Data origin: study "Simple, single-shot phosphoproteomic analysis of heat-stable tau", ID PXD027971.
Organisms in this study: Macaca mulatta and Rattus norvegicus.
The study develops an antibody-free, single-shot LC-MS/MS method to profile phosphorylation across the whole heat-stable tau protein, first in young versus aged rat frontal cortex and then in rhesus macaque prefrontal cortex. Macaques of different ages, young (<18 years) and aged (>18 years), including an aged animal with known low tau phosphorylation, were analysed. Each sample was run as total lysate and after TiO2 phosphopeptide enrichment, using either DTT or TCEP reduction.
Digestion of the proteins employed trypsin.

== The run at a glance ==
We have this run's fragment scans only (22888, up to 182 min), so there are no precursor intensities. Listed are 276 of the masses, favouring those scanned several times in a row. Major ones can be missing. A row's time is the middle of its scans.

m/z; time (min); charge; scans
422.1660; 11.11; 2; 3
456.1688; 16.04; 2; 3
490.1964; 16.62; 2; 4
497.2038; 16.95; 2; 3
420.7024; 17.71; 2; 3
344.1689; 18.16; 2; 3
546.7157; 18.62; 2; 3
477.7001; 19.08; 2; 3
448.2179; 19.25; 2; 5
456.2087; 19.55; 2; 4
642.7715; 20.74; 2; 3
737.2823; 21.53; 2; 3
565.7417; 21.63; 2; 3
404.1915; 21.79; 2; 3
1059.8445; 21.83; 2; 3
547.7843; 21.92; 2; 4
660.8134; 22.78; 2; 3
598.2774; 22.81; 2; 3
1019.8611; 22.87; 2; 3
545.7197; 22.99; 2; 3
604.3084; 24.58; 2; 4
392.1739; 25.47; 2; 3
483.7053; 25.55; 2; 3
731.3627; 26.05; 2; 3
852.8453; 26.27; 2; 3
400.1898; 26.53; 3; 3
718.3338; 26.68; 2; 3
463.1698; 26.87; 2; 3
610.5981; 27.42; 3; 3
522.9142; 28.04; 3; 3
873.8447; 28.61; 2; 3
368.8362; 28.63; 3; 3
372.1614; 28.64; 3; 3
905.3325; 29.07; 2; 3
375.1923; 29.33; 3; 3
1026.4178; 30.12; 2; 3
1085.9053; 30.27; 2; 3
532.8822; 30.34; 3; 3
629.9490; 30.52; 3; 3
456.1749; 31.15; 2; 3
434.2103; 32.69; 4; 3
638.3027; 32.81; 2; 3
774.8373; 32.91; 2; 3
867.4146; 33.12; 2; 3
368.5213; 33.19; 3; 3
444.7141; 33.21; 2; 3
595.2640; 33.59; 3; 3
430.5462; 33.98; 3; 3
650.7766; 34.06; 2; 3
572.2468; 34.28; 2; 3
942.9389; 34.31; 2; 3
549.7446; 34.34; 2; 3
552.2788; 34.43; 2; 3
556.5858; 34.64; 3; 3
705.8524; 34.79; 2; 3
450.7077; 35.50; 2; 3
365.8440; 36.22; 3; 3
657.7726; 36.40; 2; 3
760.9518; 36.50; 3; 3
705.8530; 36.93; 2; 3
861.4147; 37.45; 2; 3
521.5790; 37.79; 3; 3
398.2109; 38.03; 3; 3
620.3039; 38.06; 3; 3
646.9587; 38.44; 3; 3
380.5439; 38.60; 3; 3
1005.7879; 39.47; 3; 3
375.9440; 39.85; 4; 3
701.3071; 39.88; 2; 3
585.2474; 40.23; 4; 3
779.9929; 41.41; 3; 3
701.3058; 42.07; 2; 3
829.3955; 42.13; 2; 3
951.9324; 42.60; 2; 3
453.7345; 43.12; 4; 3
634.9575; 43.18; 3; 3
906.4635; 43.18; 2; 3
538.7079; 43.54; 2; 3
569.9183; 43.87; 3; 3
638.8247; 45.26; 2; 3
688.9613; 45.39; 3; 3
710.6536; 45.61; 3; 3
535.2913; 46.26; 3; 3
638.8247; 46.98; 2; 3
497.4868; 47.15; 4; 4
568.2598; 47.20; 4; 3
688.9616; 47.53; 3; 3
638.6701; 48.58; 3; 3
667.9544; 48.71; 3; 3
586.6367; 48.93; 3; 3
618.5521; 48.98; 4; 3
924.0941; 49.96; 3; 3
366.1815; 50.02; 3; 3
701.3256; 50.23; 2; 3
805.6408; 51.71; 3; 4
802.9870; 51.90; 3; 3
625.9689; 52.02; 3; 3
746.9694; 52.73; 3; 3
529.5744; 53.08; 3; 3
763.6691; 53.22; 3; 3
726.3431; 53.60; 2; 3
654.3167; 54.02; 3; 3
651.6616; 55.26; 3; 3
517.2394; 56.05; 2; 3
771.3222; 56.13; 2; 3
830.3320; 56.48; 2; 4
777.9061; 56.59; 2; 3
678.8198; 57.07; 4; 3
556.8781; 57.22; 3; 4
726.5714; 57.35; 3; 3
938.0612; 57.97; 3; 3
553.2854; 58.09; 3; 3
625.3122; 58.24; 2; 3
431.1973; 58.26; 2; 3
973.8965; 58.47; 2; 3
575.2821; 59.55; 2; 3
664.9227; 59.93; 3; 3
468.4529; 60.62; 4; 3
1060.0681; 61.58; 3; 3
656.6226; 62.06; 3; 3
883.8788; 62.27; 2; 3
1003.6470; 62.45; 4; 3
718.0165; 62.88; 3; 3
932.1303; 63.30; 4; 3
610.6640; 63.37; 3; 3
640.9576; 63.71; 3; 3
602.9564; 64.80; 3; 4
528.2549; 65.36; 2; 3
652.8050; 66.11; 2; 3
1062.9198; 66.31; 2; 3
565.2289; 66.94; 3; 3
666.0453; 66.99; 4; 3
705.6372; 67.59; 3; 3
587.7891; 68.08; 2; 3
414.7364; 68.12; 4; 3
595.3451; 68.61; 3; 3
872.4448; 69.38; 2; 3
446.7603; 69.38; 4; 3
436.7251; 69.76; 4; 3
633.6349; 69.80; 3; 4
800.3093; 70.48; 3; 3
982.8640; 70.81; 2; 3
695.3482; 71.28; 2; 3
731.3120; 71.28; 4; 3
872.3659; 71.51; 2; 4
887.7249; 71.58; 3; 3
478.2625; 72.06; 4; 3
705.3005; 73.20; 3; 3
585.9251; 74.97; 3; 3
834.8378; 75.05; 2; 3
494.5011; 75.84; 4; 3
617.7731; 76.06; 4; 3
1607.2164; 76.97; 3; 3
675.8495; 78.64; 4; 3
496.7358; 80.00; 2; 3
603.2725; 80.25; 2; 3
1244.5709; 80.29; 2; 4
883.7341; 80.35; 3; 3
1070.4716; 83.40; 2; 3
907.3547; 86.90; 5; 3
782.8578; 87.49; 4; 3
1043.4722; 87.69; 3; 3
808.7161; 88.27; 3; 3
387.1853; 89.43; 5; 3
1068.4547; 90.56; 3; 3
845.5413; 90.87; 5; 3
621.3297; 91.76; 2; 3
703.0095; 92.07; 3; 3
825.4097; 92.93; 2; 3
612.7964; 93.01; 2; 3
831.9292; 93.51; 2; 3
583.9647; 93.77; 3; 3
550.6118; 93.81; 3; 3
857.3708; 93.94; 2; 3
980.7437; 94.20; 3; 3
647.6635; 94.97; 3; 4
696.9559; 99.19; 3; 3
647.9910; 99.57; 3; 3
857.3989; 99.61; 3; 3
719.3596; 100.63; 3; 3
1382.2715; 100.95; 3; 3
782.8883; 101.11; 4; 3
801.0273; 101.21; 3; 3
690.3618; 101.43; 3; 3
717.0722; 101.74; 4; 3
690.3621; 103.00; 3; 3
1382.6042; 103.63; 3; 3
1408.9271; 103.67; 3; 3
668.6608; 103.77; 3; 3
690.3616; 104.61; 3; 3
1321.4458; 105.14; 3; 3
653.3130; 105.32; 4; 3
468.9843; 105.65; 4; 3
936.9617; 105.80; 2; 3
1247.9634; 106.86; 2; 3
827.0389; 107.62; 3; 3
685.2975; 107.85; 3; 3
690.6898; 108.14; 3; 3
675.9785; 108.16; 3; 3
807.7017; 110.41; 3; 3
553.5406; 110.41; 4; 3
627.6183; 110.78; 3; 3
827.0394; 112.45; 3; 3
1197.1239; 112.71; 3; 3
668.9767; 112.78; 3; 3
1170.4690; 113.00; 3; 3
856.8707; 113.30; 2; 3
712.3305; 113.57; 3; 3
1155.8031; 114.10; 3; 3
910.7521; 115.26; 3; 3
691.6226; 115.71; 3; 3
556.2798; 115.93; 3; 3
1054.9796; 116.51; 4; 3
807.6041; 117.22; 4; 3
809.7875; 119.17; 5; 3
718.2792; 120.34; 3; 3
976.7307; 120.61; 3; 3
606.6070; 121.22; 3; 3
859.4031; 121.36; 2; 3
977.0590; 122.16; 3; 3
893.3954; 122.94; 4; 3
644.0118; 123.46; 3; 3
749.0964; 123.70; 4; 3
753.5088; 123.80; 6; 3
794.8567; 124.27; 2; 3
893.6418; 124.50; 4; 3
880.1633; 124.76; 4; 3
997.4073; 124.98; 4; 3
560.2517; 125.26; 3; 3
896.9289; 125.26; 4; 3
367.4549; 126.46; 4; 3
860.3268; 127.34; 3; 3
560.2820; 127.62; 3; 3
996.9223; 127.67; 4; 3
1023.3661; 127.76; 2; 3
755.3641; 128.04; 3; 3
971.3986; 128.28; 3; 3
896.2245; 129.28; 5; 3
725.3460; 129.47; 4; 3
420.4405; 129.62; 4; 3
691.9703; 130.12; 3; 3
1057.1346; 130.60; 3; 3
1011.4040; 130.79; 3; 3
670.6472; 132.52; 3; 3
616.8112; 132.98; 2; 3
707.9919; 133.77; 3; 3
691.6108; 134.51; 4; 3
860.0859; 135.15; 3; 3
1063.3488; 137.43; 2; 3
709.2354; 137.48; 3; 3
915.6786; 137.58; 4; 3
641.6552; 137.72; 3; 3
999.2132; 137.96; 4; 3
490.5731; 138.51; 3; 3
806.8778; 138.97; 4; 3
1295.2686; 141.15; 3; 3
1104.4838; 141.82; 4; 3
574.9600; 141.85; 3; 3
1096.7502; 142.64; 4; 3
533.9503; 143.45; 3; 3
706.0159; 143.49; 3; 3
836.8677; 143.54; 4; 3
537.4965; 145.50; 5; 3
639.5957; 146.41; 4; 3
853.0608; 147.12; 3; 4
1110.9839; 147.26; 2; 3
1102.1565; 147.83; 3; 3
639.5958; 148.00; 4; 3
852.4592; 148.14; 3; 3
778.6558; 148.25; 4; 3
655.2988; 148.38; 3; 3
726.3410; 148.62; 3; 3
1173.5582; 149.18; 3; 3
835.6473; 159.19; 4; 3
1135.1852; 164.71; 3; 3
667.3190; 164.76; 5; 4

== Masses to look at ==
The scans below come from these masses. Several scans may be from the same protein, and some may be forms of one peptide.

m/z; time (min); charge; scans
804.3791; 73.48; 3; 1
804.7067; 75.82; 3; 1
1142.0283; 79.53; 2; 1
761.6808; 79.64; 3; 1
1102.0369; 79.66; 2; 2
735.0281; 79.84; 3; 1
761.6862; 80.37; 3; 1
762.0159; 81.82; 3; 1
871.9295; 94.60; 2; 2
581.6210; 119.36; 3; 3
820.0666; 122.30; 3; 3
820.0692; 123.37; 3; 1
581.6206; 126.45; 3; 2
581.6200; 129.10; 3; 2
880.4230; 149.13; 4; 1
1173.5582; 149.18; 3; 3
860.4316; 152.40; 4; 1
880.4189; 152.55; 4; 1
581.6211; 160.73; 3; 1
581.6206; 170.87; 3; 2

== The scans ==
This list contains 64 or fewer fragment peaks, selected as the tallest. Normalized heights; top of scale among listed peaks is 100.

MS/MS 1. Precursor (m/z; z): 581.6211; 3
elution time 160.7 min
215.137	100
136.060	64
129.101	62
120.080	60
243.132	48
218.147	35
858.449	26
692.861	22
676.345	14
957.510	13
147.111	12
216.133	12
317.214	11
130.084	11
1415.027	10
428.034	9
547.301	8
Proposed peptides:
* LEETSKVS(ph)IEETVAK: firm
Source protein: Microtubule-associated protein 2 (Map2, P15146, Rattus norvegicus)
Peaks accounted for:
- 129.10: y1-H2O
- 130.08: y1-NH3
- 147.11: y1
- 215.14: a2
- 216.13: internal SK
- 218.15: y2
- 243.13: b2
- 317.21: y3
- 547.30: y5
- 676.35: y6
- 858.45: y8-H3PO4
- 957.51: y9-H3PO4

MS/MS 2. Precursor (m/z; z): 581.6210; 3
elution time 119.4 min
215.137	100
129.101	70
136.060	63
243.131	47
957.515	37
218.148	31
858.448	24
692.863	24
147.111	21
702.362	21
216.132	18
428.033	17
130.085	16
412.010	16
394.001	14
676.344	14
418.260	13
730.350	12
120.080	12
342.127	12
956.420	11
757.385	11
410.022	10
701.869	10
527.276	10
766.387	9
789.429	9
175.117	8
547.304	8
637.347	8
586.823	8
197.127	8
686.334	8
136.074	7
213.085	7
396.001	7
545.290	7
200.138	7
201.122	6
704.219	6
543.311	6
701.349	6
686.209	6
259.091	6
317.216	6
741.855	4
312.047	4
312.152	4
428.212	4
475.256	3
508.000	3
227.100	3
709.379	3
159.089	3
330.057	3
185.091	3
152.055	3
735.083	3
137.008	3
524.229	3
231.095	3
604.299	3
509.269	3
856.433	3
The same precursor as scan 1, but 41 min earlier. Shared peaks include that scan's b2, y1, y2, y3, y5 and y6.
Proposed peptides:
* LEETSKVS(ph)IEETVAK: firm
Source protein: Microtubule-associated protein 2 (Map2, P15146, Rattus norvegicus)
Peaks accounted for:
- 129.10: y1-H2O
- 130.09: y1-NH3
- 147.11: y1
- 200.14: y2-H2O
- 201.12: y2-NH3
- 213.09: internal ET-H2O
- 215.14: a2
- 216.13: internal SK
- 218.15: y2
- 231.10: internal ET
- 243.13: b2
- 259.09: internal EE
- 317.22: y3
- 418.26: y4
- 543.31: y10-H3PO4 2+
- 547.30: y5
- 586.82: y11-H3PO4 2+
- 637.35: y12-H3PO4 2+
- 676.34: y6
- 686.33: y12 2+
- 701.87: y13-H3PO4 2+
- 741.86: y13-H2O 2+
- 766.39: y14-H3PO4 2+
- 789.43: y7
- 856.43: b8-H3PO4
- 858.45: y8-H3PO4
- 956.42: y8
- 957.52: y9-H3PO4

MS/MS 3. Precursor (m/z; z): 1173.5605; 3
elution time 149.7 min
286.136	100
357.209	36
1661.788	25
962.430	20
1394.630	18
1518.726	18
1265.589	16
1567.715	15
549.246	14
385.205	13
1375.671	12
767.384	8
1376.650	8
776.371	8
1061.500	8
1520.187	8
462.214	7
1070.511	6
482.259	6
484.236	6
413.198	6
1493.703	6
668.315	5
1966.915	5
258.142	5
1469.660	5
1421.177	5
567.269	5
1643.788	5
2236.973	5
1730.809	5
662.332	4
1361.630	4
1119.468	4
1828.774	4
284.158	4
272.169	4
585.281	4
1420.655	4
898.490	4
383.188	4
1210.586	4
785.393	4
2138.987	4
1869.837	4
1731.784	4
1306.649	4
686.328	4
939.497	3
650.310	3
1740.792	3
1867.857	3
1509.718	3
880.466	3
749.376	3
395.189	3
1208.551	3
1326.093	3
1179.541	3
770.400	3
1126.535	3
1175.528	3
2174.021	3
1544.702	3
Proposed peptides:
* VADVPVSEATTVLGDVHS(ph)PAVEGFVGENISGEEK: firm
Source protein: Microtubule-associated protein 2 (Map2, P15146, Rattus norvegicus)
Peaks accounted for:
- 258.14: a3
- 284.16: internal PVS
- 286.14: b3
- 357.21: a4
- 383.19: internal ADVP
- 385.21: b4
- 413.20: internal PVSE
- 462.21: y4
- 482.26: b5
- 484.24: internal PVSEA
- 549.25: y5
- 585.28: internal PVSEAT
- 662.33: y6
- 776.37: y7
- 962.43: y9
- 1061.50: y10
- 1070.51: b11
- 1126.54: y22-H3PO4 2+
- 1175.53: y22 2+
- 1208.55: y11
- 1265.59: y12
- 1326.09: y25 2+
- 1361.63: y26 2+
- 1394.63: y13
- 1420.66: b28-NH3 2+
- 1469.66: y28 2+
- 1493.70: y14
- 1518.73: y30-H3PO4 2+
- 1520.19: b30-H2O 2+
- 1567.72: y30 2+
- 1643.79: y16-H2O
- 1661.79: y16
- 1730.81: y17-H3PO4
- 1828.77: y17
- 1867.86: y18-H3PO4
- 1966.92: y19-H3PO4
- 2138.99: y21-H3PO4
- 2236.97: y21

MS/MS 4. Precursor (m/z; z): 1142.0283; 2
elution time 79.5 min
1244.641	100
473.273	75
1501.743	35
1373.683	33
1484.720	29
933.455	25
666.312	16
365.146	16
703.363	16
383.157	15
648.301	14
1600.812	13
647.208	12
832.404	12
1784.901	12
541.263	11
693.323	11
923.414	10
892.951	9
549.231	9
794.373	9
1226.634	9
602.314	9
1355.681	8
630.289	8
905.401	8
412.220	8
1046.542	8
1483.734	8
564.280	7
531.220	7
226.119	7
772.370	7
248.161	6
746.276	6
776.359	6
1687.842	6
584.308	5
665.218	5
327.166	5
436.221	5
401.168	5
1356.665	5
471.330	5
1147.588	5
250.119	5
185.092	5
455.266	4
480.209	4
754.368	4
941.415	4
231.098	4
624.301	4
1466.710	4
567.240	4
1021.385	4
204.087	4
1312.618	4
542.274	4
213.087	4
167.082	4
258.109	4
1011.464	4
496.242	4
Proposed peptides:
* ETS(ph)TPSVQEPTLTETEPQTK: tentative
* ETST(ph)PSVQEPTLTETEPQTK: tentative
Source protein: Microtubule-associated protein 2 (Map2, P15146, Rattus norvegicus)
Fragments explained for the first candidate:
- 167.08: internal PS-H2O
- 185.09: internal PS
- 213.09: b2-H2O
- 226.12: internal PQ
- 231.10: b2
- 248.16: y2
- 258.11: internal QE
- 327.17: internal PQT
- 401.17: b4-H3PO4
- 412.22: internal PSVQ
- 455.27: y4-H2O
- 473.27: y4
- 541.26: internal PSVQE
- 584.31: y5-H2O
- 602.31: y5
- 665.22: b6-H2O
- 703.36: y6
- 832.40: y7
- 892.95: y16 2+
- 933.46: y8
- 941.42: b9-H3PO4
- 1021.39: b9-H2O
- 1046.54: y9
- 1147.59: y10
- 1226.63: y11-H2O
- 1244.64: y11
- 1355.68: y12-H2O
- 1356.67: y12-NH3
- 1373.68: y12
- 1483.73: y13-H2O
- 1484.72: y13-NH3
- 1501.74: y13
- 1600.81: y14
- 1687.84: y15
- 1784.90: y16

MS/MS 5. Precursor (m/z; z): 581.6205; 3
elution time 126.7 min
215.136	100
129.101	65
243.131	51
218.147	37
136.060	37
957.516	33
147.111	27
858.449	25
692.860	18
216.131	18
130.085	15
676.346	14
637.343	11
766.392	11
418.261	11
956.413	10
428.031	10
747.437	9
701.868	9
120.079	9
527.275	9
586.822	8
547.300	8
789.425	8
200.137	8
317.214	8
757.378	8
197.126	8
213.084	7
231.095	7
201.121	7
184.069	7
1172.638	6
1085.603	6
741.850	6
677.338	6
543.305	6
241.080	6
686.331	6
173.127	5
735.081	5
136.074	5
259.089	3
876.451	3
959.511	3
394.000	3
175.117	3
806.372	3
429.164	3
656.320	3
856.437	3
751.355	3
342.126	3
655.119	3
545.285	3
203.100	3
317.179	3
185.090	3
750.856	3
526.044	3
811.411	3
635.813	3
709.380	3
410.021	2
The same precursor as scan 2, but 7 min later. The peaks in common include scan 2's y1, y2, y3, y4, y5, y6, y7 and y12 2+.
Proposed peptides:
* LEETSKVS(ph)IEETVAK: firm
Source protein: Microtubule-associated protein 2 (Map2, P15146, Rattus norvegicus)
Peaks accounted for:
- 129.10: y1-H2O
- 130.09: y1-NH3
- 147.11: y1
- 200.14: y2-H2O
- 201.12: y2-NH3
- 203.10: internal ET-CO
- 213.08: internal ET-H2O
- 215.14: a2
- 216.13: internal SK
- 218.15: y2
- 231.10: internal ET
- 241.08: internal EE-H2O
- 243.13: b2
- 259.09: internal EE
- 317.18: internal TSK
- 317.21: y3
- 418.26: y4
- 543.31: y10-H3PO4 2+
- 547.30: y5
- 586.82: y11-H3PO4 2+
- 635.81: y11 2+
- 637.34: y12-H3PO4 2+
- 676.35: y6
- 686.33: y12 2+
- 701.87: y13-H3PO4 2+
- 741.85: y13-H2O 2+
- 750.86: y13 2+
- 751.36: y13 2+ isotope
- 766.39: y14-H3PO4 2+
- 789.43: y7
- 806.37: y14-H2O 2+
- 856.44: b8-H3PO4
- 858.45: y8-H3PO4
- 957.52: y9-H3PO4
- 1085.60: y10-H3PO4
- 1172.64: y11-H3PO4

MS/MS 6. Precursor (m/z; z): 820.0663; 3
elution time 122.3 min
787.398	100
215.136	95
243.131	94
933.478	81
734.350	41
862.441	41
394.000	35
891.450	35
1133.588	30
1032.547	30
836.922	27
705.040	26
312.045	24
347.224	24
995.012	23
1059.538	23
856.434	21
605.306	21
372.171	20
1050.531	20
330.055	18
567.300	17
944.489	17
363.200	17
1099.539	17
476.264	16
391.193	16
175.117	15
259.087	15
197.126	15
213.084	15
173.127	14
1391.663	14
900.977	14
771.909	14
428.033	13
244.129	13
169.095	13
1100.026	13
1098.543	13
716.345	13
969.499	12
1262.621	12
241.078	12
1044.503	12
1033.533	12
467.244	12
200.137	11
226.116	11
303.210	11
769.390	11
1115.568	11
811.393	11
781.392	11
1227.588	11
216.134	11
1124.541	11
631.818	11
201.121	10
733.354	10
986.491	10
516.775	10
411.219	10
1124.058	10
Compared with scan 1, the neutral mass is about 715.34 Da heavier. Recurring here: scan 1's b2. Shifted by that mass: scan 1's y1 to 862.44 (y7 here), y2 to 933.48 (y8 here), y3 to 1032.55 (y9 here), y5 to 1262.62 (y11 here), y6 to 1391.66 (y12 here).
Proposed peptides:
* LEETSKVS(ph)IEETVAKEEESLK: firm
Source protein: Microtubule-associated protein 2 (Map2, P15146, Rattus norvegicus)
Peaks accounted for:
- 173.13: internal TV-CO
- 200.14: internal AK
- 201.12: internal TV
- 215.14: a2
- 241.08: internal EE-H2O
- 243.13: b2
- 259.09: internal EE
- 347.22: y3
- 372.17: b3
- 467.24: y8 2+
- 476.26: y4
- 516.78: y9 2+
- 567.30: y10 2+
- 605.31: y5
- 631.82: y11 2+
- 716.35: y6-H2O
- 734.35: y6
- 769.39: b7-H2O
- 787.40: prec-H3PO4 3+
- 836.92: y15-H3PO4 2+
- 856.43: b8-H3PO4
- 862.44: y7
- 900.98: y16-H3PO4 2+
- 933.48: y8
- 944.49: y17-H3PO4 2+
- 995.01: y18-H3PO4 2+
- 1032.55: y9
- 1059.54: y19-H3PO4 2+
- 1098.54: b10-H3PO4
- 1099.54: b10-H3PO4 isotope
- 1115.57: y10-H2O
- 1124.06: y20-H3PO4 2+
- 1133.59: y10
- 1227.59: b11-H3PO4
- 1262.62: y11
- 1391.66: y12

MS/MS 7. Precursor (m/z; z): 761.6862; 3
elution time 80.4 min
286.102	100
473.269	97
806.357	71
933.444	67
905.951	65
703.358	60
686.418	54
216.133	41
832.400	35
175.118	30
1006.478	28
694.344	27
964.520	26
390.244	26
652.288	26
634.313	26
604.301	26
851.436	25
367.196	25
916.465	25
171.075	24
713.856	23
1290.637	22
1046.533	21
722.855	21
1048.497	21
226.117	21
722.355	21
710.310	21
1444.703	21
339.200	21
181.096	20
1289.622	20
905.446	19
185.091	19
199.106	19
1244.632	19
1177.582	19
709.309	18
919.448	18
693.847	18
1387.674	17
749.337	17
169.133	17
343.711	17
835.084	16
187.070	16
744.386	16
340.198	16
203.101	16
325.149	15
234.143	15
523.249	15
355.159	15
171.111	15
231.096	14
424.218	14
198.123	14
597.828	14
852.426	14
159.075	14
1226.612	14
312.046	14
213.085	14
Proposed peptides:
* ETST(ph)PSVQEPTLTETEPQTK: tentative
* ETSTPS(ph)VQEPTLTETEPQTK: speculative
* ETS(ph)TPSVQEPTLTETEPQTK: speculative
Source protein: Microtubule-associated protein 2 (Map2, P15146, Rattus norvegicus)
Fragments explained for the first candidate:
- 203.10: a2
- 213.09: b2-H2O
- 231.10: b2
- 355.16: internal QEP
- 473.27: y4
- 703.36: y6
- 832.40: y7
- 933.44: y8
- 1046.53: y9
- 1226.61: y11-H2O
- 1244.63: y11

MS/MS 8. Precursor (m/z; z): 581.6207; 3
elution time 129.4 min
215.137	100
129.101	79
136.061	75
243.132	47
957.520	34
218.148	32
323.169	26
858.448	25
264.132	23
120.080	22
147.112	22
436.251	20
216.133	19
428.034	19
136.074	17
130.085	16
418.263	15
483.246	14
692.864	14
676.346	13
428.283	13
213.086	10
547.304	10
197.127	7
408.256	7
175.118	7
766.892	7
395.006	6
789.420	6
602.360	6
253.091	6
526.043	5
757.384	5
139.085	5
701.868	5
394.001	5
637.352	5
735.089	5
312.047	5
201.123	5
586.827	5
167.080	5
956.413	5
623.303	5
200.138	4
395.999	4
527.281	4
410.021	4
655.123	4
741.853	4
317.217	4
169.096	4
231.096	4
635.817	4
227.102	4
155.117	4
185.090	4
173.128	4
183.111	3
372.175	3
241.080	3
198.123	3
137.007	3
The same precursor as scan 5, but 3 min later. The peaks in common include that scan's b2, y1, y2, y3, y4, y5, y6 and y11 2+.
Proposed peptides:
* LEETSKVS(ph)IEETVAK: firm
Source protein: Microtubule-associated protein 2 (Map2, P15146, Rattus norvegicus)
Peaks accounted for:
- 129.10: y1-H2O
- 130.09: y1-NH3
- 147.11: y1
- 198.12: internal SK-H2O
- 200.14: y2-H2O
- 201.12: y2-NH3
- 213.09: internal ET-H2O
- 215.14: a2
- 216.13: internal SK
- 218.15: y2
- 231.10: internal ET
- 243.13: b2
- 317.22: y3
- 372.18: b3
- 418.26: y4
- 547.30: y5
- 586.83: y11-H3PO4 2+
- 635.82: y11 2+
- 637.35: y12-H3PO4 2+
- 676.35: y6
- 701.87: y13-H3PO4 2+
- 741.85: y13-H2O 2+
- 858.45: y8-H3PO4
- 957.52: y9-H3PO4

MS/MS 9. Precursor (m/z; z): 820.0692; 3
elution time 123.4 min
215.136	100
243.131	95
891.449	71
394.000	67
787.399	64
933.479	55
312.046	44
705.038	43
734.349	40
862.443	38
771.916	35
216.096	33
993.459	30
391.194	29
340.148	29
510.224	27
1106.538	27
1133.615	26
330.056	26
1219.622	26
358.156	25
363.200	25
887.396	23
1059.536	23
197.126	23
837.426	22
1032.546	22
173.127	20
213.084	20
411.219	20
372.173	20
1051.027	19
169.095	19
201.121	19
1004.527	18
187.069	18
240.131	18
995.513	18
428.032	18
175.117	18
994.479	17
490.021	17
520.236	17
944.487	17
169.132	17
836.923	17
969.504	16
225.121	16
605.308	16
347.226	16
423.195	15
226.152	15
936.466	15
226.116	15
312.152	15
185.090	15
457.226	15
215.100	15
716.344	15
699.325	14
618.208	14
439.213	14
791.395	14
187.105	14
Same precursor as scan 6. The peaks in common include scan 6's b2, b3, y3, y5, y6, y7, y8 and y9.
Proposed peptides:
* LEETSKVS(ph)IEETVAKEEESLK: fair
* LEETSKVSIEET(ph)VAKEEESLK: speculative
Source protein: Microtubule-associated protein 2 (Map2, P15146, Rattus norvegicus)
Fragments explained for the first candidate:
- 215.14: a2
- 225.12: b2-H2O
- 243.13: b2
- 347.23: y3
- 372.17: b3
- 605.31: y5
- 716.34: y6-H2O
- 734.35: y6
- 787.40: prec-H3PO4 3+
- 836.92: y15-H3PO4 2+
- 837.43: y15-H3PO4 2+ isotope
- 862.44: y7
- 933.48: y8
- 944.49: y17-H3PO4 2+
- 1032.55: y9
- 1059.54: y19-H3PO4 2+

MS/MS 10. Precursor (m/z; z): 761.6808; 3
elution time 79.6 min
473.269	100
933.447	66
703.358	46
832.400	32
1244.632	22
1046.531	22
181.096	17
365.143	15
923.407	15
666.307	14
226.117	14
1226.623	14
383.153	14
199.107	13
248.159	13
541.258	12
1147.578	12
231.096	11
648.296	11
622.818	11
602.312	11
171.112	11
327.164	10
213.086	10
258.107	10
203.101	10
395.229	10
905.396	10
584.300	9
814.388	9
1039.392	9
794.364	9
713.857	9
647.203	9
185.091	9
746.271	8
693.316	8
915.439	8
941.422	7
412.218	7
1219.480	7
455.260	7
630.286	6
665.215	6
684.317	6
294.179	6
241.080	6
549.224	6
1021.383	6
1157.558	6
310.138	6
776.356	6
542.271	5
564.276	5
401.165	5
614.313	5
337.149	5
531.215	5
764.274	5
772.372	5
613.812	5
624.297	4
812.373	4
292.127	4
Proposed peptides:
* ETST(ph)PSVQEPTLTETEPQTK: tentative
* ETS(ph)TPSVQEPTLTETEPQTK: speculative
* ETSTPS(ph)VQEPTLTETEPQTK: speculative
Source protein: Microtubule-associated protein 2 (Map2, P15146, Rattus norvegicus)
Fragments explained for the first candidate:
- 171.11: internal PT-CO
- 181.10: internal PT-H2O
- 185.09: internal PS
- 199.11: internal PT
- 203.10: a2
- 213.09: b2-H2O
- 226.12: internal PQ
- 231.10: b2
- 248.16: y2
- 258.11: internal QE
- 327.16: internal PQT
- 401.17: b4-H3PO4
- 412.22: internal PSVQ
- 455.26: y4-H2O
- 473.27: y4
- 541.26: internal PSVQE
- 584.30: y5-H2O
- 602.31: y5
- 613.81: y11-H2O 2+
- 614.31: y11-H2O 2+ isotope
- 622.82: y11 2+
- 665.22: b6-H2O
- 684.32: b7-H3PO4
- 703.36: y6
- 812.37: b8-H3PO4
- 814.39: y7-H2O
- 832.40: y7
- 915.44: y8-H2O
- 933.45: y8
- 941.42: b9-H3PO4
- 1021.38: b9-H2O
- 1039.39: b9
- 1046.53: y9
- 1147.58: y10
- 1219.48: b11-H2O
- 1226.62: y11-H2O
- 1244.63: y11

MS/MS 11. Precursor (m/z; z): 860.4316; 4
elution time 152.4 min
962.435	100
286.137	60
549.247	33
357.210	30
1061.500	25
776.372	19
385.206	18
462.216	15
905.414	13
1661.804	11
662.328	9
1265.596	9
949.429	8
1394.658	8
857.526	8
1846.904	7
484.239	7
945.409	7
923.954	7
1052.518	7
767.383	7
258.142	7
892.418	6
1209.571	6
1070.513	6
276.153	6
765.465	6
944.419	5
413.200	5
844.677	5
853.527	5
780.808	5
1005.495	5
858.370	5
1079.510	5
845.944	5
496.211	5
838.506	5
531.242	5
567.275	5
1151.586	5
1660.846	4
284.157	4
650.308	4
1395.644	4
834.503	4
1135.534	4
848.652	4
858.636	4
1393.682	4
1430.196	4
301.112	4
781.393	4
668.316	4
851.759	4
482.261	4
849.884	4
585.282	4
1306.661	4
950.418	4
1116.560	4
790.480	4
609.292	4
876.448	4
Against scan 3, the neutral mass is about 79.96 Da lighter. Shared peaks include that scan's y4, y5, y6, y7, y9, y10, y12 and y16. Moved by the same mass, divided by the ion's charge: scan 3's y22 2+ to 1135.53.
Proposed peptides:
* VADVPVSEATTVLGDVHSPAVEGFVGENISGEEK: good
Source protein: Microtubule-associated protein 2 (Map2, P15146, Rattus norvegicus)
Peaks accounted for:
- 258.14: a3
- 276.15: y2
- 284.16: internal PVS
- 286.14: b3
- 301.11: internal GEN
- 357.21: a4
- 385.21: b4
- 413.20: internal PVSE
- 462.22: y4
- 482.26: b5
- 484.24: internal PVSEA
- 531.24: y5-H2O
- 549.25: y5
- 585.28: internal PVSEAT
- 662.33: y6
- 776.37: y7
- 905.41: y8
- 944.42: y9-H2O
- 945.41: y9-NH3
- 962.44: y9
- 1052.52: b11-H2O
- 1061.50: y10
- 1135.53: y22 2+
- 1151.59: b12-H2O
- 1265.60: y12
- 1661.80: y16

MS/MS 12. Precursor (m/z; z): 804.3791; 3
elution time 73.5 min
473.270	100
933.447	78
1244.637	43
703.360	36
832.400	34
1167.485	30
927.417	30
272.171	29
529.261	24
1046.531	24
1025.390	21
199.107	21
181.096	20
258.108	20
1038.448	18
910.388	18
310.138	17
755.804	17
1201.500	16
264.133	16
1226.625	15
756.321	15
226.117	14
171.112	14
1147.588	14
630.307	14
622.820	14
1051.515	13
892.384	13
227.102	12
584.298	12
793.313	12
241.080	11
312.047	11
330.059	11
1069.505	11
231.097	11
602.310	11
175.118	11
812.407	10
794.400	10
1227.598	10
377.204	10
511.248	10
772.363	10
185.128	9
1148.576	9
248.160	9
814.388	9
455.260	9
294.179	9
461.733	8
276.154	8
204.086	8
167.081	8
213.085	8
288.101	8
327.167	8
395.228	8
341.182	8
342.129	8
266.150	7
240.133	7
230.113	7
Proposed peptides:
* KETST(ph)PSVQEPTLTETEPQTK: tentative
* KETS(ph)TPSVQEPTLTETEPQTK: speculative
* KET(ph)STPSVQEPTLTETEPQTK: speculative
Source protein: Microtubule-associated protein 2 (Map2, P15146, Rattus norvegicus)
Fragments explained for the first candidate:
- 171.11: internal PT-CO
- 181.10: internal PT-H2O
- 199.11: internal PT
- 213.09: internal ET-H2O
- 226.12: internal PQ
- 227.10: internal EP
- 230.11: internal QT
- 231.10: internal ET
- 240.13: b2-H2O
- 248.16: y2
- 258.11: internal QE
- 327.17: internal PQT
- 341.18: b3-H2O
- 455.26: y4-H2O
- 473.27: y4
- 529.26: b5-H3PO4
- 584.30: y5-H2O
- 602.31: y5
- 622.82: y11 2+
- 703.36: y6
- 793.31: b7-H2O
- 812.41: b8-H3PO4
- 814.39: y7-H2O
- 832.40: y7
- 892.38: b8-H2O
- 910.39: b8
- 933.45: y8
- 1038.45: b9
- 1046.53: y9
- 1069.51: b10-H3PO4
- 1147.59: y10
- 1167.49: b10
- 1226.63: y11-H2O
- 1227.60: y11-NH3
- 1244.64: y11

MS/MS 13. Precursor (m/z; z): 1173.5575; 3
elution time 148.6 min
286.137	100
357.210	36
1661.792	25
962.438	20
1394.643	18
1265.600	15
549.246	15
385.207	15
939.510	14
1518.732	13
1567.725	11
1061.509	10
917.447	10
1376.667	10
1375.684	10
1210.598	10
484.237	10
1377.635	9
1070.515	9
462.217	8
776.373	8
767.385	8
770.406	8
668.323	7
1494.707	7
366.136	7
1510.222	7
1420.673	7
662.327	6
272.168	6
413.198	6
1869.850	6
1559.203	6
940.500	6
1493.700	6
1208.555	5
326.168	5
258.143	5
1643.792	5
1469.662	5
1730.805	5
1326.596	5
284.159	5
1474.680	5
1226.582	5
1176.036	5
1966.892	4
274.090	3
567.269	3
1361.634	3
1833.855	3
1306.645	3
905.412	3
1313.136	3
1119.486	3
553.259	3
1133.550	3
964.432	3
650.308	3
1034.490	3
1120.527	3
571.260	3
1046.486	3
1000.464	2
Same precursor as scan 3. Recurring here: that scan's y11, y12, y13, y14, y16, y26 2+, y28 2+ and y30 2+.
Proposed peptides:
* VADVPVSEATTVLGDVHS(ph)PAVEGFVGENISGEEK: good
Source protein: Microtubule-associated protein 2 (Map2, P15146, Rattus norvegicus)
Peaks accounted for:
- 258.14: a3
- 284.16: internal PVS
- 286.14: b3
- 357.21: a4
- 385.21: b4
- 413.20: internal PVSE
- 462.22: y4
- 484.24: internal PVSEA
- 549.25: y5
- 662.33: y6
- 776.37: y7
- 905.41: y8
- 962.44: y9
- 1061.51: y10
- 1070.52: b11
- 1208.56: y11
- 1226.58: y24-H3PO4 2+
- 1265.60: y12
- 1361.63: y26 2+
- 1377.64: y13-NH3
- 1394.64: y13
- 1420.67: b28-NH3 2+
- 1469.66: y28 2+
- 1493.70: y14
- 1494.71: y14 isotope
- 1518.73: y30-H3PO4 2+
- 1559.20: y30-NH3 2+
- 1567.73: y30 2+
- 1643.79: y16-H2O
- 1661.79: y16
- 1730.81: y17-H3PO4

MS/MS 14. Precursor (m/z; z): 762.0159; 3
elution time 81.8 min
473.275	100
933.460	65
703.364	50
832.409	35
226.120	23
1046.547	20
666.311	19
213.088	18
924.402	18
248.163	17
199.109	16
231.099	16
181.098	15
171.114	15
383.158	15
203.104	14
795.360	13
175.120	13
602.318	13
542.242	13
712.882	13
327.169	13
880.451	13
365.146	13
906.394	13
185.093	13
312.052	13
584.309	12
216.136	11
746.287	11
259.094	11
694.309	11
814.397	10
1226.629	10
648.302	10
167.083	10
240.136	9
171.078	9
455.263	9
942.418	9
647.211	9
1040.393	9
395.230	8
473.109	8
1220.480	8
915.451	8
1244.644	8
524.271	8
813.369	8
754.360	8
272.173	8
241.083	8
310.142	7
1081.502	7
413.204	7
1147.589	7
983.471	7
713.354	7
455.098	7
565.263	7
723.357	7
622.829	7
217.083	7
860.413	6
Proposed peptides:
* ETST(ph)PSVQ(deam)EPTLTETEPQTK: fair
* ETST(ph)PSVQEPTLTETEPQTK at M+1: speculative
* ETSTPS(ph)VQEPTLTETEPQTK at M+1: speculative
Source protein: Microtubule-associated protein 2 (Map2, P15146, Rattus norvegicus)
Fragments explained for the first candidate:
- 167.08: internal PS-H2O
- 171.11: internal PT-CO
- 181.10: internal PT-H2O
- 185.09: internal PS
- 199.11: internal PT
- 203.10: a2
- 213.09: b2-H2O
- 226.12: internal PQ
- 231.10: b2
- 241.08: internal Q(deam)E-H2O
- 248.16: y2
- 259.09: internal Q(deam)E
- 327.17: internal PQT
- 413.20: internal PSVQ(deam)
- 455.26: y4-H2O
- 473.28: y4
- 584.31: y5-H2O
- 602.32: y5
- 622.83: y11 2+
- 703.36: y6
- 813.37: b8-H3PO4
- 814.40: y7-H2O
- 832.41: y7
- 915.45: y8-H2O
- 933.46: y8
- 942.42: b9-H3PO4
- 1040.39: b9
- 1046.55: y9
- 1147.59: y10
- 1220.48: b11-H2O
- 1226.63: y11-H2O
- 1244.64: y11

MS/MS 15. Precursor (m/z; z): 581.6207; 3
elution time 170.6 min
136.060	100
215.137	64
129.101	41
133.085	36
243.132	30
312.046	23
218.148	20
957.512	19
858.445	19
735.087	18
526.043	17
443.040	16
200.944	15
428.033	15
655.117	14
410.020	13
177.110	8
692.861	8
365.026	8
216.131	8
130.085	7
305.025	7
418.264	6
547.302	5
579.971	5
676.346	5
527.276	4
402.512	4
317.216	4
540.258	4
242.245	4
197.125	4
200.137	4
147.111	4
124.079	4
The same precursor as scan 8, but 41 min later. The peaks in common include that scan's b2, y1, y2, y3, y4, y5 and y6.
Proposed peptides:
* LEETSKVS(ph)IEETVAK: firm
Source protein: Microtubule-associated protein 2 (Map2, P15146, Rattus norvegicus)
Peaks accounted for:
- 129.10: y1-H2O
- 130.09: y1-NH3
- 147.11: y1
- 200.14: y2-H2O
- 215.14: a2
- 218.15: y2
- 243.13: b2
- 317.22: y3
- 418.26: y4
- 547.30: y5
- 676.35: y6
- 858.45: y8-H3PO4
- 957.51: y9-H3PO4

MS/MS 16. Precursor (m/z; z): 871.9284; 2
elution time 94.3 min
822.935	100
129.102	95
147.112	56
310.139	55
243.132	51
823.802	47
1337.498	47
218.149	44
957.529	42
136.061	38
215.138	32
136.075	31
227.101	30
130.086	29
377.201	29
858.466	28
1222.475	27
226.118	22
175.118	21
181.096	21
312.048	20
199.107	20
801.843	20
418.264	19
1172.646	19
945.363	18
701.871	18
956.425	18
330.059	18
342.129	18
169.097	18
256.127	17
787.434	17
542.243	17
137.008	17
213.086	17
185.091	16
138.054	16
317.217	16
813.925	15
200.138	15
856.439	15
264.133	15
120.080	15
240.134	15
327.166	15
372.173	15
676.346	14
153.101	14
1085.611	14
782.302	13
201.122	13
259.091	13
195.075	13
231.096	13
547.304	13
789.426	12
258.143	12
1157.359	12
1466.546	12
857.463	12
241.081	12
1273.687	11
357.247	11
The same neutral mass as scan 1, at another charge, but 66 min earlier. Shared peaks include scan 1's b2, y1, y2, y3, y5 and y6.
Proposed peptides:
* LEETSKVS(ph)IEETVAK: firm
Source protein: Microtubule-associated protein 2 (Map2, P15146, Rattus norvegicus)
Peaks accounted for:
- 129.10: y1-H2O
- 130.09: y1-NH3
- 147.11: y1
- 200.14: y2-H2O
- 201.12: y2-NH3
- 213.09: internal ET-H2O
- 215.14: a2
- 218.15: y2
- 231.10: internal ET
- 241.08: internal EE-H2O
- 243.13: b2
- 259.09: internal EE
- 317.22: y3
- 372.17: b3
- 418.26: y4
- 542.24: b5-H2O
- 547.30: y5
- 676.35: y6
- 701.87: y13-H3PO4 2+
- 789.43: y7
- 822.94: prec-H3PO4 2+
- 856.44: b8-H3PO4
- 956.43: y8
- 957.53: y9-H3PO4
- 1085.61: y10-H3PO4
- 1172.65: y11-H3PO4
- 1273.69: y12-H3PO4

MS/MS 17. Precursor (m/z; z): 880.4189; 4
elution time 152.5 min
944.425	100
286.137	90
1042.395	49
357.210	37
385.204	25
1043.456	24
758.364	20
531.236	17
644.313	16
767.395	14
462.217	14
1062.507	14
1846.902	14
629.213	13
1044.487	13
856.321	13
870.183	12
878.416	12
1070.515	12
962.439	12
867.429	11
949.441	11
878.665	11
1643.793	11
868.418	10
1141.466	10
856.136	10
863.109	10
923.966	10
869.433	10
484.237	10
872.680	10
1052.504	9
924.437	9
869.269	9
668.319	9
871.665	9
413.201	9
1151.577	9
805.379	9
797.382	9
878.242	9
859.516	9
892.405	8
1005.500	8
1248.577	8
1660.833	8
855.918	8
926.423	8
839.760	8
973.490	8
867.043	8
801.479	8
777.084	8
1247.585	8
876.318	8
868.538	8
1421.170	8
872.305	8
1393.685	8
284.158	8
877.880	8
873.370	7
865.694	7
Same neutral mass as scan 13, at another charge, but 4 min later. A modification may sit on another residue here, which would move the fragments between the two sites. The peaks in common include that scan's b3, b4 and y4.
Proposed peptides:
* VADVPVSEATTVLGDVHSPAVEGFVGENIS(ph)GEEK: good
Source protein: Microtubule-associated protein 2 (Map2, P15146, Rattus norvegicus)
Peaks accounted for:
- 284.16: internal PVS
- 286.14: b3
- 357.21: a4
- 385.20: b4
- 413.20: internal PVSE
- 462.22: y4
- 484.24: internal PVSEA
- 531.24: y5-H3PO4
- 629.21: y5
- 644.31: y6-H3PO4
- 758.36: y7-H3PO4
- 855.92: prec-H3PO4 4+
- 944.43: y9-H3PO4
- 973.49: b20 2+
- 1042.40: y9
- 1141.47: y10
- 1151.58: b12-H2O
- 1247.59: y12-H3PO4

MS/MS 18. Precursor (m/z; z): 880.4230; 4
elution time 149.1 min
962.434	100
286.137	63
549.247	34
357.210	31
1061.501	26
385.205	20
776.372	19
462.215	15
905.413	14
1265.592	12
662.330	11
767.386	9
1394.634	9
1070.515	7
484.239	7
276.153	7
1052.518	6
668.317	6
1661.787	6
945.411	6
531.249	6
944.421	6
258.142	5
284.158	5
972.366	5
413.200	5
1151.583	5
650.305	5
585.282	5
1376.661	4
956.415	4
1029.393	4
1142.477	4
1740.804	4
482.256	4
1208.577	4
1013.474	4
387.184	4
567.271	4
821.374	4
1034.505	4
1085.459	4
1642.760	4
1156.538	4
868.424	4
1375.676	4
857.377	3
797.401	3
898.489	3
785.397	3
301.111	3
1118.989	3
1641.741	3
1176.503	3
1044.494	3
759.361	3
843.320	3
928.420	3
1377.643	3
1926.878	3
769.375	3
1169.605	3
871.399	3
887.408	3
The same neutral mass as scan 3, at another charge. The peaks in common include that scan's y6, y7, y9, y10, y11, y12, y13 and y16.
Proposed peptides:
* VADVPVSEATTVLGDVHS(ph)PAVEGFVGENISGEEK: firm
Source protein: Microtubule-associated protein 2 (Map2, P15146, Rattus norvegicus)
Peaks accounted for:
- 258.14: a3
- 276.15: y2
- 284.16: internal PVS
- 286.14: b3
- 301.11: internal GEN
- 357.21: a4
- 385.21: b4
- 387.18: y3-H2O
- 413.20: internal PVSE
- 462.22: y4
- 482.26: b5
- 484.24: internal PVSEA
- 531.25: y10 2+
- 549.25: y5
- 585.28: internal PVSEAT
- 662.33: y6
- 776.37: y7
- 797.40: b8
- 868.42: b9
- 887.41: y8-H2O
- 905.41: y8
- 944.42: y9-H2O
- 945.41: y9-NH3
- 962.43: y9
- 1013.47: b20 2+
- 1052.52: b11-H2O
- 1061.50: y10
- 1070.52: b11
- 1118.99: y21 2+
- 1151.58: b12-H2O
- 1169.61: b12
- 1208.58: y11
- 1265.59: y12
- 1394.63: y13
- 1661.79: y16

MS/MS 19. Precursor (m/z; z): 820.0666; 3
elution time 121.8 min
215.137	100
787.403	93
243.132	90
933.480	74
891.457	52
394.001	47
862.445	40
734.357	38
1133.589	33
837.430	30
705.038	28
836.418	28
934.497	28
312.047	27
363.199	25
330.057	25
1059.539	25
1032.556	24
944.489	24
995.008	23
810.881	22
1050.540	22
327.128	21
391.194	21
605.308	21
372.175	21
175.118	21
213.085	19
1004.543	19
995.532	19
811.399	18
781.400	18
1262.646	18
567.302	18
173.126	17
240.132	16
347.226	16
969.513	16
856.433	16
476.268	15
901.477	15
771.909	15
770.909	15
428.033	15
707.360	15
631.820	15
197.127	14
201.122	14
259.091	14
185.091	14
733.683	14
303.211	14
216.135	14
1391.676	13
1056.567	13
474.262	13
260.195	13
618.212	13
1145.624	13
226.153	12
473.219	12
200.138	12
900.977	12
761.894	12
Same precursor as scan 6. Shared peaks include that scan's y7, y8, y9, y10, y10 2+, y11, y11 2+ and y12.
Proposed peptides:
* LEETSKVS(ph)IEETVAKEEESLK: good
* LEETS(ph)KVSIEETVAKEEESLK: speculative
Source protein: Microtubule-associated protein 2 (Map2, P15146, Rattus norvegicus)
Fragments explained for the first candidate:
- 173.13: internal TV-CO
- 200.14: internal AK
- 201.12: internal TV
- 215.14: a2
- 243.13: b2
- 259.09: internal EE
- 260.20: y2
- 347.23: y3
- 372.18: b3
- 473.22: b4
- 476.27: y4
- 567.30: y10 2+
- 605.31: y5
- 631.82: y11 2+
- 734.36: y6
- 787.40: prec-H3PO4 3+
- 856.43: b8-H3PO4
- 862.45: y7
- 900.98: y16-H3PO4 2+
- 901.48: y16-H3PO4 2+ isotope
- 933.48: y8
- 944.49: y17-H3PO4 2+
- 969.51: b9-H3PO4
- 995.01: y18-H3PO4 2+
- 1032.56: y9
- 1059.54: y19-H3PO4 2+
- 1133.59: y10
- 1262.65: y11
- 1391.68: y12

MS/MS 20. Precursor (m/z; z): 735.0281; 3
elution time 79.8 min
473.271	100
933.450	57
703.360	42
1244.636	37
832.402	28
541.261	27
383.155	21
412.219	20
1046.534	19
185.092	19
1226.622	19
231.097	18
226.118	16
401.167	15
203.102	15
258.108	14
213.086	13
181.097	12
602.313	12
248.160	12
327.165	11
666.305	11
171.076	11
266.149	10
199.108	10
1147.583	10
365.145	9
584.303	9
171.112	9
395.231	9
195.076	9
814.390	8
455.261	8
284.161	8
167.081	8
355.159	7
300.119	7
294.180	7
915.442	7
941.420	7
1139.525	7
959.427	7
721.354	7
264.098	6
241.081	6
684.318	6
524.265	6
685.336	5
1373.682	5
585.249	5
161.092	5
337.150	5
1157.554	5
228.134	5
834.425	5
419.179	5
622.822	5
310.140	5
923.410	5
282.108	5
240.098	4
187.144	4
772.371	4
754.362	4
Proposed peptides:
* ETSTPSVQEPTLTETEPQTK: firm
Source protein: Microtubule-associated protein 2 (Map2, P15146, Rattus norvegicus)
Peaks accounted for:
- 167.08: internal PS-H2O
- 171.11: internal TP-CO
- 181.10: internal TP-H2O
- 185.09: internal PS
- 199.11: internal TP
- 203.10: a2
- 213.09: b2-H2O
- 226.12: internal PQ
- 228.13: y4-H2O 2+
- 231.10: b2
- 240.10: internal QE-H2O
- 248.16: y2
- 258.11: internal QE
- 266.15: internal PSV-H2O
- 284.16: internal PSV
- 300.12: b3-H2O
- 327.17: internal PQT
- 337.15: internal QEP-H2O
- 355.16: internal QEP
- 401.17: b4-H2O
- 412.22: internal PSVQ
- 419.18: b4
- 455.26: y4-H2O
- 473.27: y4
- 541.26: internal PSVQE
- 584.30: y5-H2O
- 585.25: b6-H2O
- 602.31: y5
- 622.82: y11 2+
- 684.32: b7-H2O
- 703.36: y6
- 814.39: y7-H2O
- 832.40: y7
- 915.44: y8-H2O
- 933.45: y8
- 941.42: b9-H2O
- 959.43: b9
- 1046.53: y9
- 1139.53: b11-H2O
- 1147.58: y10
- 1226.62: y11-H2O
- 1244.64: y11
- 1373.68: y12

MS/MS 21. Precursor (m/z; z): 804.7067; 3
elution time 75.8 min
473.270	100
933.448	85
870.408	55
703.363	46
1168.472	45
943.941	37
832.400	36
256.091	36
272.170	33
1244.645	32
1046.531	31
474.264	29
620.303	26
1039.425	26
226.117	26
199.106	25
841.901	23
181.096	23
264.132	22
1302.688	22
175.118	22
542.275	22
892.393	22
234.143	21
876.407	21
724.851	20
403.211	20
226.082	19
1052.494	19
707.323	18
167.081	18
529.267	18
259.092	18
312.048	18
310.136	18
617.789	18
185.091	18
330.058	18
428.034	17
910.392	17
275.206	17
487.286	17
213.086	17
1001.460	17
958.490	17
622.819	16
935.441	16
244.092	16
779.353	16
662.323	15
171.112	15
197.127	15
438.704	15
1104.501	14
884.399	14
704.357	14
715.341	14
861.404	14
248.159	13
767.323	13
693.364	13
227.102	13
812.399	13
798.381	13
Compared with scan 20, this peptide measures about 209.04 Da heavier. The peaks in common include scan 20's y2, y4, y6, y7, y8, y9 and y11 2+. Moved by the same mass: scan 20's b9 to 1168.47 (b10 here).
Proposed peptides:
* KETSTPS(ph)VQ(deam)EPTLTETEPQTK: fair
* KETST(ph)PSVQEPTLTETEPQTK at M+1: speculative
* KETS(ph)TPSVQEPTLTETEPQTK at M+1: speculative
Source protein: Microtubule-associated protein 2 (Map2, P15146, Rattus norvegicus)
Fragments explained for the first candidate:
- 248.16: y2
- 473.27: y4
- 622.82: y11 2+
- 703.36: y6
- 832.40: y7
- 910.39: b8
- 933.45: y8
- 1039.43: b9
- 1046.53: y9
- 1168.47: b10

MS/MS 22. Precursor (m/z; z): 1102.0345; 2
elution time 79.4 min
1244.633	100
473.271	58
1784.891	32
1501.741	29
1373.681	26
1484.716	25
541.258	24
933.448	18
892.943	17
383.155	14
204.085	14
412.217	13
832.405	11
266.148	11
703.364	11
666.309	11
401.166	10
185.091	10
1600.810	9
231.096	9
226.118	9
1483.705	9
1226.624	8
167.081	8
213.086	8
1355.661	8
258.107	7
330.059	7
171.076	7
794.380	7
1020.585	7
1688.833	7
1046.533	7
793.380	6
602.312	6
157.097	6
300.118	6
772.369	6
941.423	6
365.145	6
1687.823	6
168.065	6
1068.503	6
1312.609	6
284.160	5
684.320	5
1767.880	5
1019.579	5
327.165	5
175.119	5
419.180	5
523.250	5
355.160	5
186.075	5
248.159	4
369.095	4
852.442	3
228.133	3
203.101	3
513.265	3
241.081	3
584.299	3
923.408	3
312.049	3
Same neutral mass as scan 20, at another charge and at about the same time. Recurring here: that scan's y4, y5, y6, y7, y8, y9, y11 and y12.
Proposed peptides:
* ETSTPSVQEPTLTETEPQTK: firm
Source protein: Microtubule-associated protein 2 (Map2, P15146, Rattus norvegicus)
Peaks accounted for:
- 157.10: internal PS-CO
- 167.08: internal PS-H2O
- 185.09: internal PS
- 203.10: a2
- 213.09: b2-H2O
- 226.12: internal PQ
- 228.13: internal VQ
- 231.10: b2
- 248.16: y2
- 258.11: internal QE
- 266.15: internal PSV-H2O
- 284.16: internal PSV
- 300.12: b3-H2O
- 327.17: internal PQT
- 355.16: internal QEP
- 401.17: b4-H2O
- 412.22: internal PSVQ
- 419.18: b4
- 473.27: y4
- 541.26: internal PSVQE
- 584.30: y5-H2O
- 602.31: y5
- 684.32: b7-H2O
- 703.36: y6
- 832.41: y7
- 892.94: y16 2+
- 933.45: y8
- 941.42: b9-H2O
- 1046.53: y9
- 1226.62: y11-H2O
- 1244.63: y11
- 1355.66: y12-H2O
- 1373.68: y12
- 1483.71: b14-NH3
- 1484.72: y13-NH3
- 1501.74: y13
- 1600.81: y14
- 1687.82: y15
- 1688.83: y15 isotope
- 1767.88: y16-NH3
- 1784.89: y16

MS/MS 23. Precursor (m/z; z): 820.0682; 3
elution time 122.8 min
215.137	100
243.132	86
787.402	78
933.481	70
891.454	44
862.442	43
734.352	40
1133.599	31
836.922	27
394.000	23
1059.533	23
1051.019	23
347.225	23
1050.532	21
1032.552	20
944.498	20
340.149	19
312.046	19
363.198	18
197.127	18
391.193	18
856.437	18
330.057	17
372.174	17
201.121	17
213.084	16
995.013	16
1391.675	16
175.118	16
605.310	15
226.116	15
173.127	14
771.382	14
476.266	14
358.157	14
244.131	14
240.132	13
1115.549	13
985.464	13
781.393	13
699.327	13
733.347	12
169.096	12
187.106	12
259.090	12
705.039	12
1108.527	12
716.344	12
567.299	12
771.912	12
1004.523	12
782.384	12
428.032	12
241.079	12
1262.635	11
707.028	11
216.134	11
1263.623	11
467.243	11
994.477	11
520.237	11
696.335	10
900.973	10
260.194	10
The same precursor as scan 19. Recurring here: scan 19's y6, y7, y8, y9, y10, y10 2+, y11 and y12.
Proposed peptides:
* LEETSKVS(ph)IEETVAKEEESLK: firm
Source protein: Microtubule-associated protein 2 (Map2, P15146, Rattus norvegicus)
Peaks accounted for:
- 173.13: internal TV-CO
- 201.12: internal TV
- 215.14: a2
- 216.13: internal SK
- 241.08: internal EE-H2O
- 243.13: b2
- 259.09: internal EE
- 260.19: y2
- 347.23: y3
- 372.17: b3
- 467.24: y8 2+
- 476.27: y4
- 567.30: y10 2+
- 605.31: y5
- 696.34: y12 2+
- 716.34: y6-H2O
- 734.35: y6
- 787.40: prec-H3PO4 3+
- 836.92: y15-H3PO4 2+
- 856.44: b8-H3PO4
- 862.44: y7
- 900.97: y16-H3PO4 2+
- 933.48: y8
- 944.50: y17-H3PO4 2+
- 995.01: y18-H3PO4 2+
- 1032.55: y9
- 1059.53: y19-H3PO4 2+
- 1108.53: y19 2+
- 1133.60: y10
- 1262.64: y11
- 1391.68: y12

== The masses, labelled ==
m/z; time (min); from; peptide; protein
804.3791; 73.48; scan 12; KETST(ph)PSVQEPTLTETEPQTK (site uncertain); Map2
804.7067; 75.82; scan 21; KETSTPS(ph)VQ(deam)EPTLTETEPQTK (modification uncertain); Map2
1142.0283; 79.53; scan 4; ETS(ph)TPSVQEPTLTETEPQTK (site uncertain); Map2
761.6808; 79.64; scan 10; ETST(ph)PSVQEPTLTETEPQTK (site uncertain); Map2
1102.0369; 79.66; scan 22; ETSTPSVQEPTLTETEPQTK; Map2
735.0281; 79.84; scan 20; ETSTPSVQEPTLTETEPQTK; Map2
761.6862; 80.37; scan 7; ETST(ph)PSVQEPTLTETEPQTK (site uncertain); Map2
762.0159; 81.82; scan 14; ETST(ph)PSVQ(deam)EPTLTETEPQTK (modification uncertain); Map2
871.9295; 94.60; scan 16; LEETSKVS(ph)IEETVAK; Map2
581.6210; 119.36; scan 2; LEETSKVS(ph)IEETVAK; Map2
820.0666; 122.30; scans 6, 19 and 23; LEETSKVS(ph)IEETVAKEEESLK; Map2
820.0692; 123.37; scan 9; LEETSKVS(ph)IEETVAKEEESLK (site uncertain); Map2
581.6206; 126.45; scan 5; LEETSKVS(ph)IEETVAK; Map2
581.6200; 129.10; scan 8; LEETSKVS(ph)IEETVAK; Map2
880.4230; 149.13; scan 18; VADVPVSEATTVLGDVHS(ph)PAVEGFVGENISGEEK; Map2
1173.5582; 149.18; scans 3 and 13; VADVPVSEATTVLGDVHS(ph)PAVEGFVGENISGEEK; Map2
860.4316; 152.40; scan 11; VADVPVSEATTVLGDVHSPAVEGFVGENISGEEK; Map2
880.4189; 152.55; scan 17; VADVPVSEATTVLGDVHSPAVEGFVGENIS(ph)GEEK; Map2
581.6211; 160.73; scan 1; LEETSKVS(ph)IEETVAK; Map2
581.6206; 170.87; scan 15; LEETSKVS(ph)IEETVAK; Map2

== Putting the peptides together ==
- Scans 1, 2, 3, 4, 5, 6, 7, 8, 9, 10, 11, 12, 13, 14, 15, 16, 17, 18, 19, 20, 21, 22 and 23: 5 peptides of Microtubule-associated protein 2 (Map2, P15146, Rattus norvegicus). These scans cover residues 380-413 and 421-462 of its 1861 residues.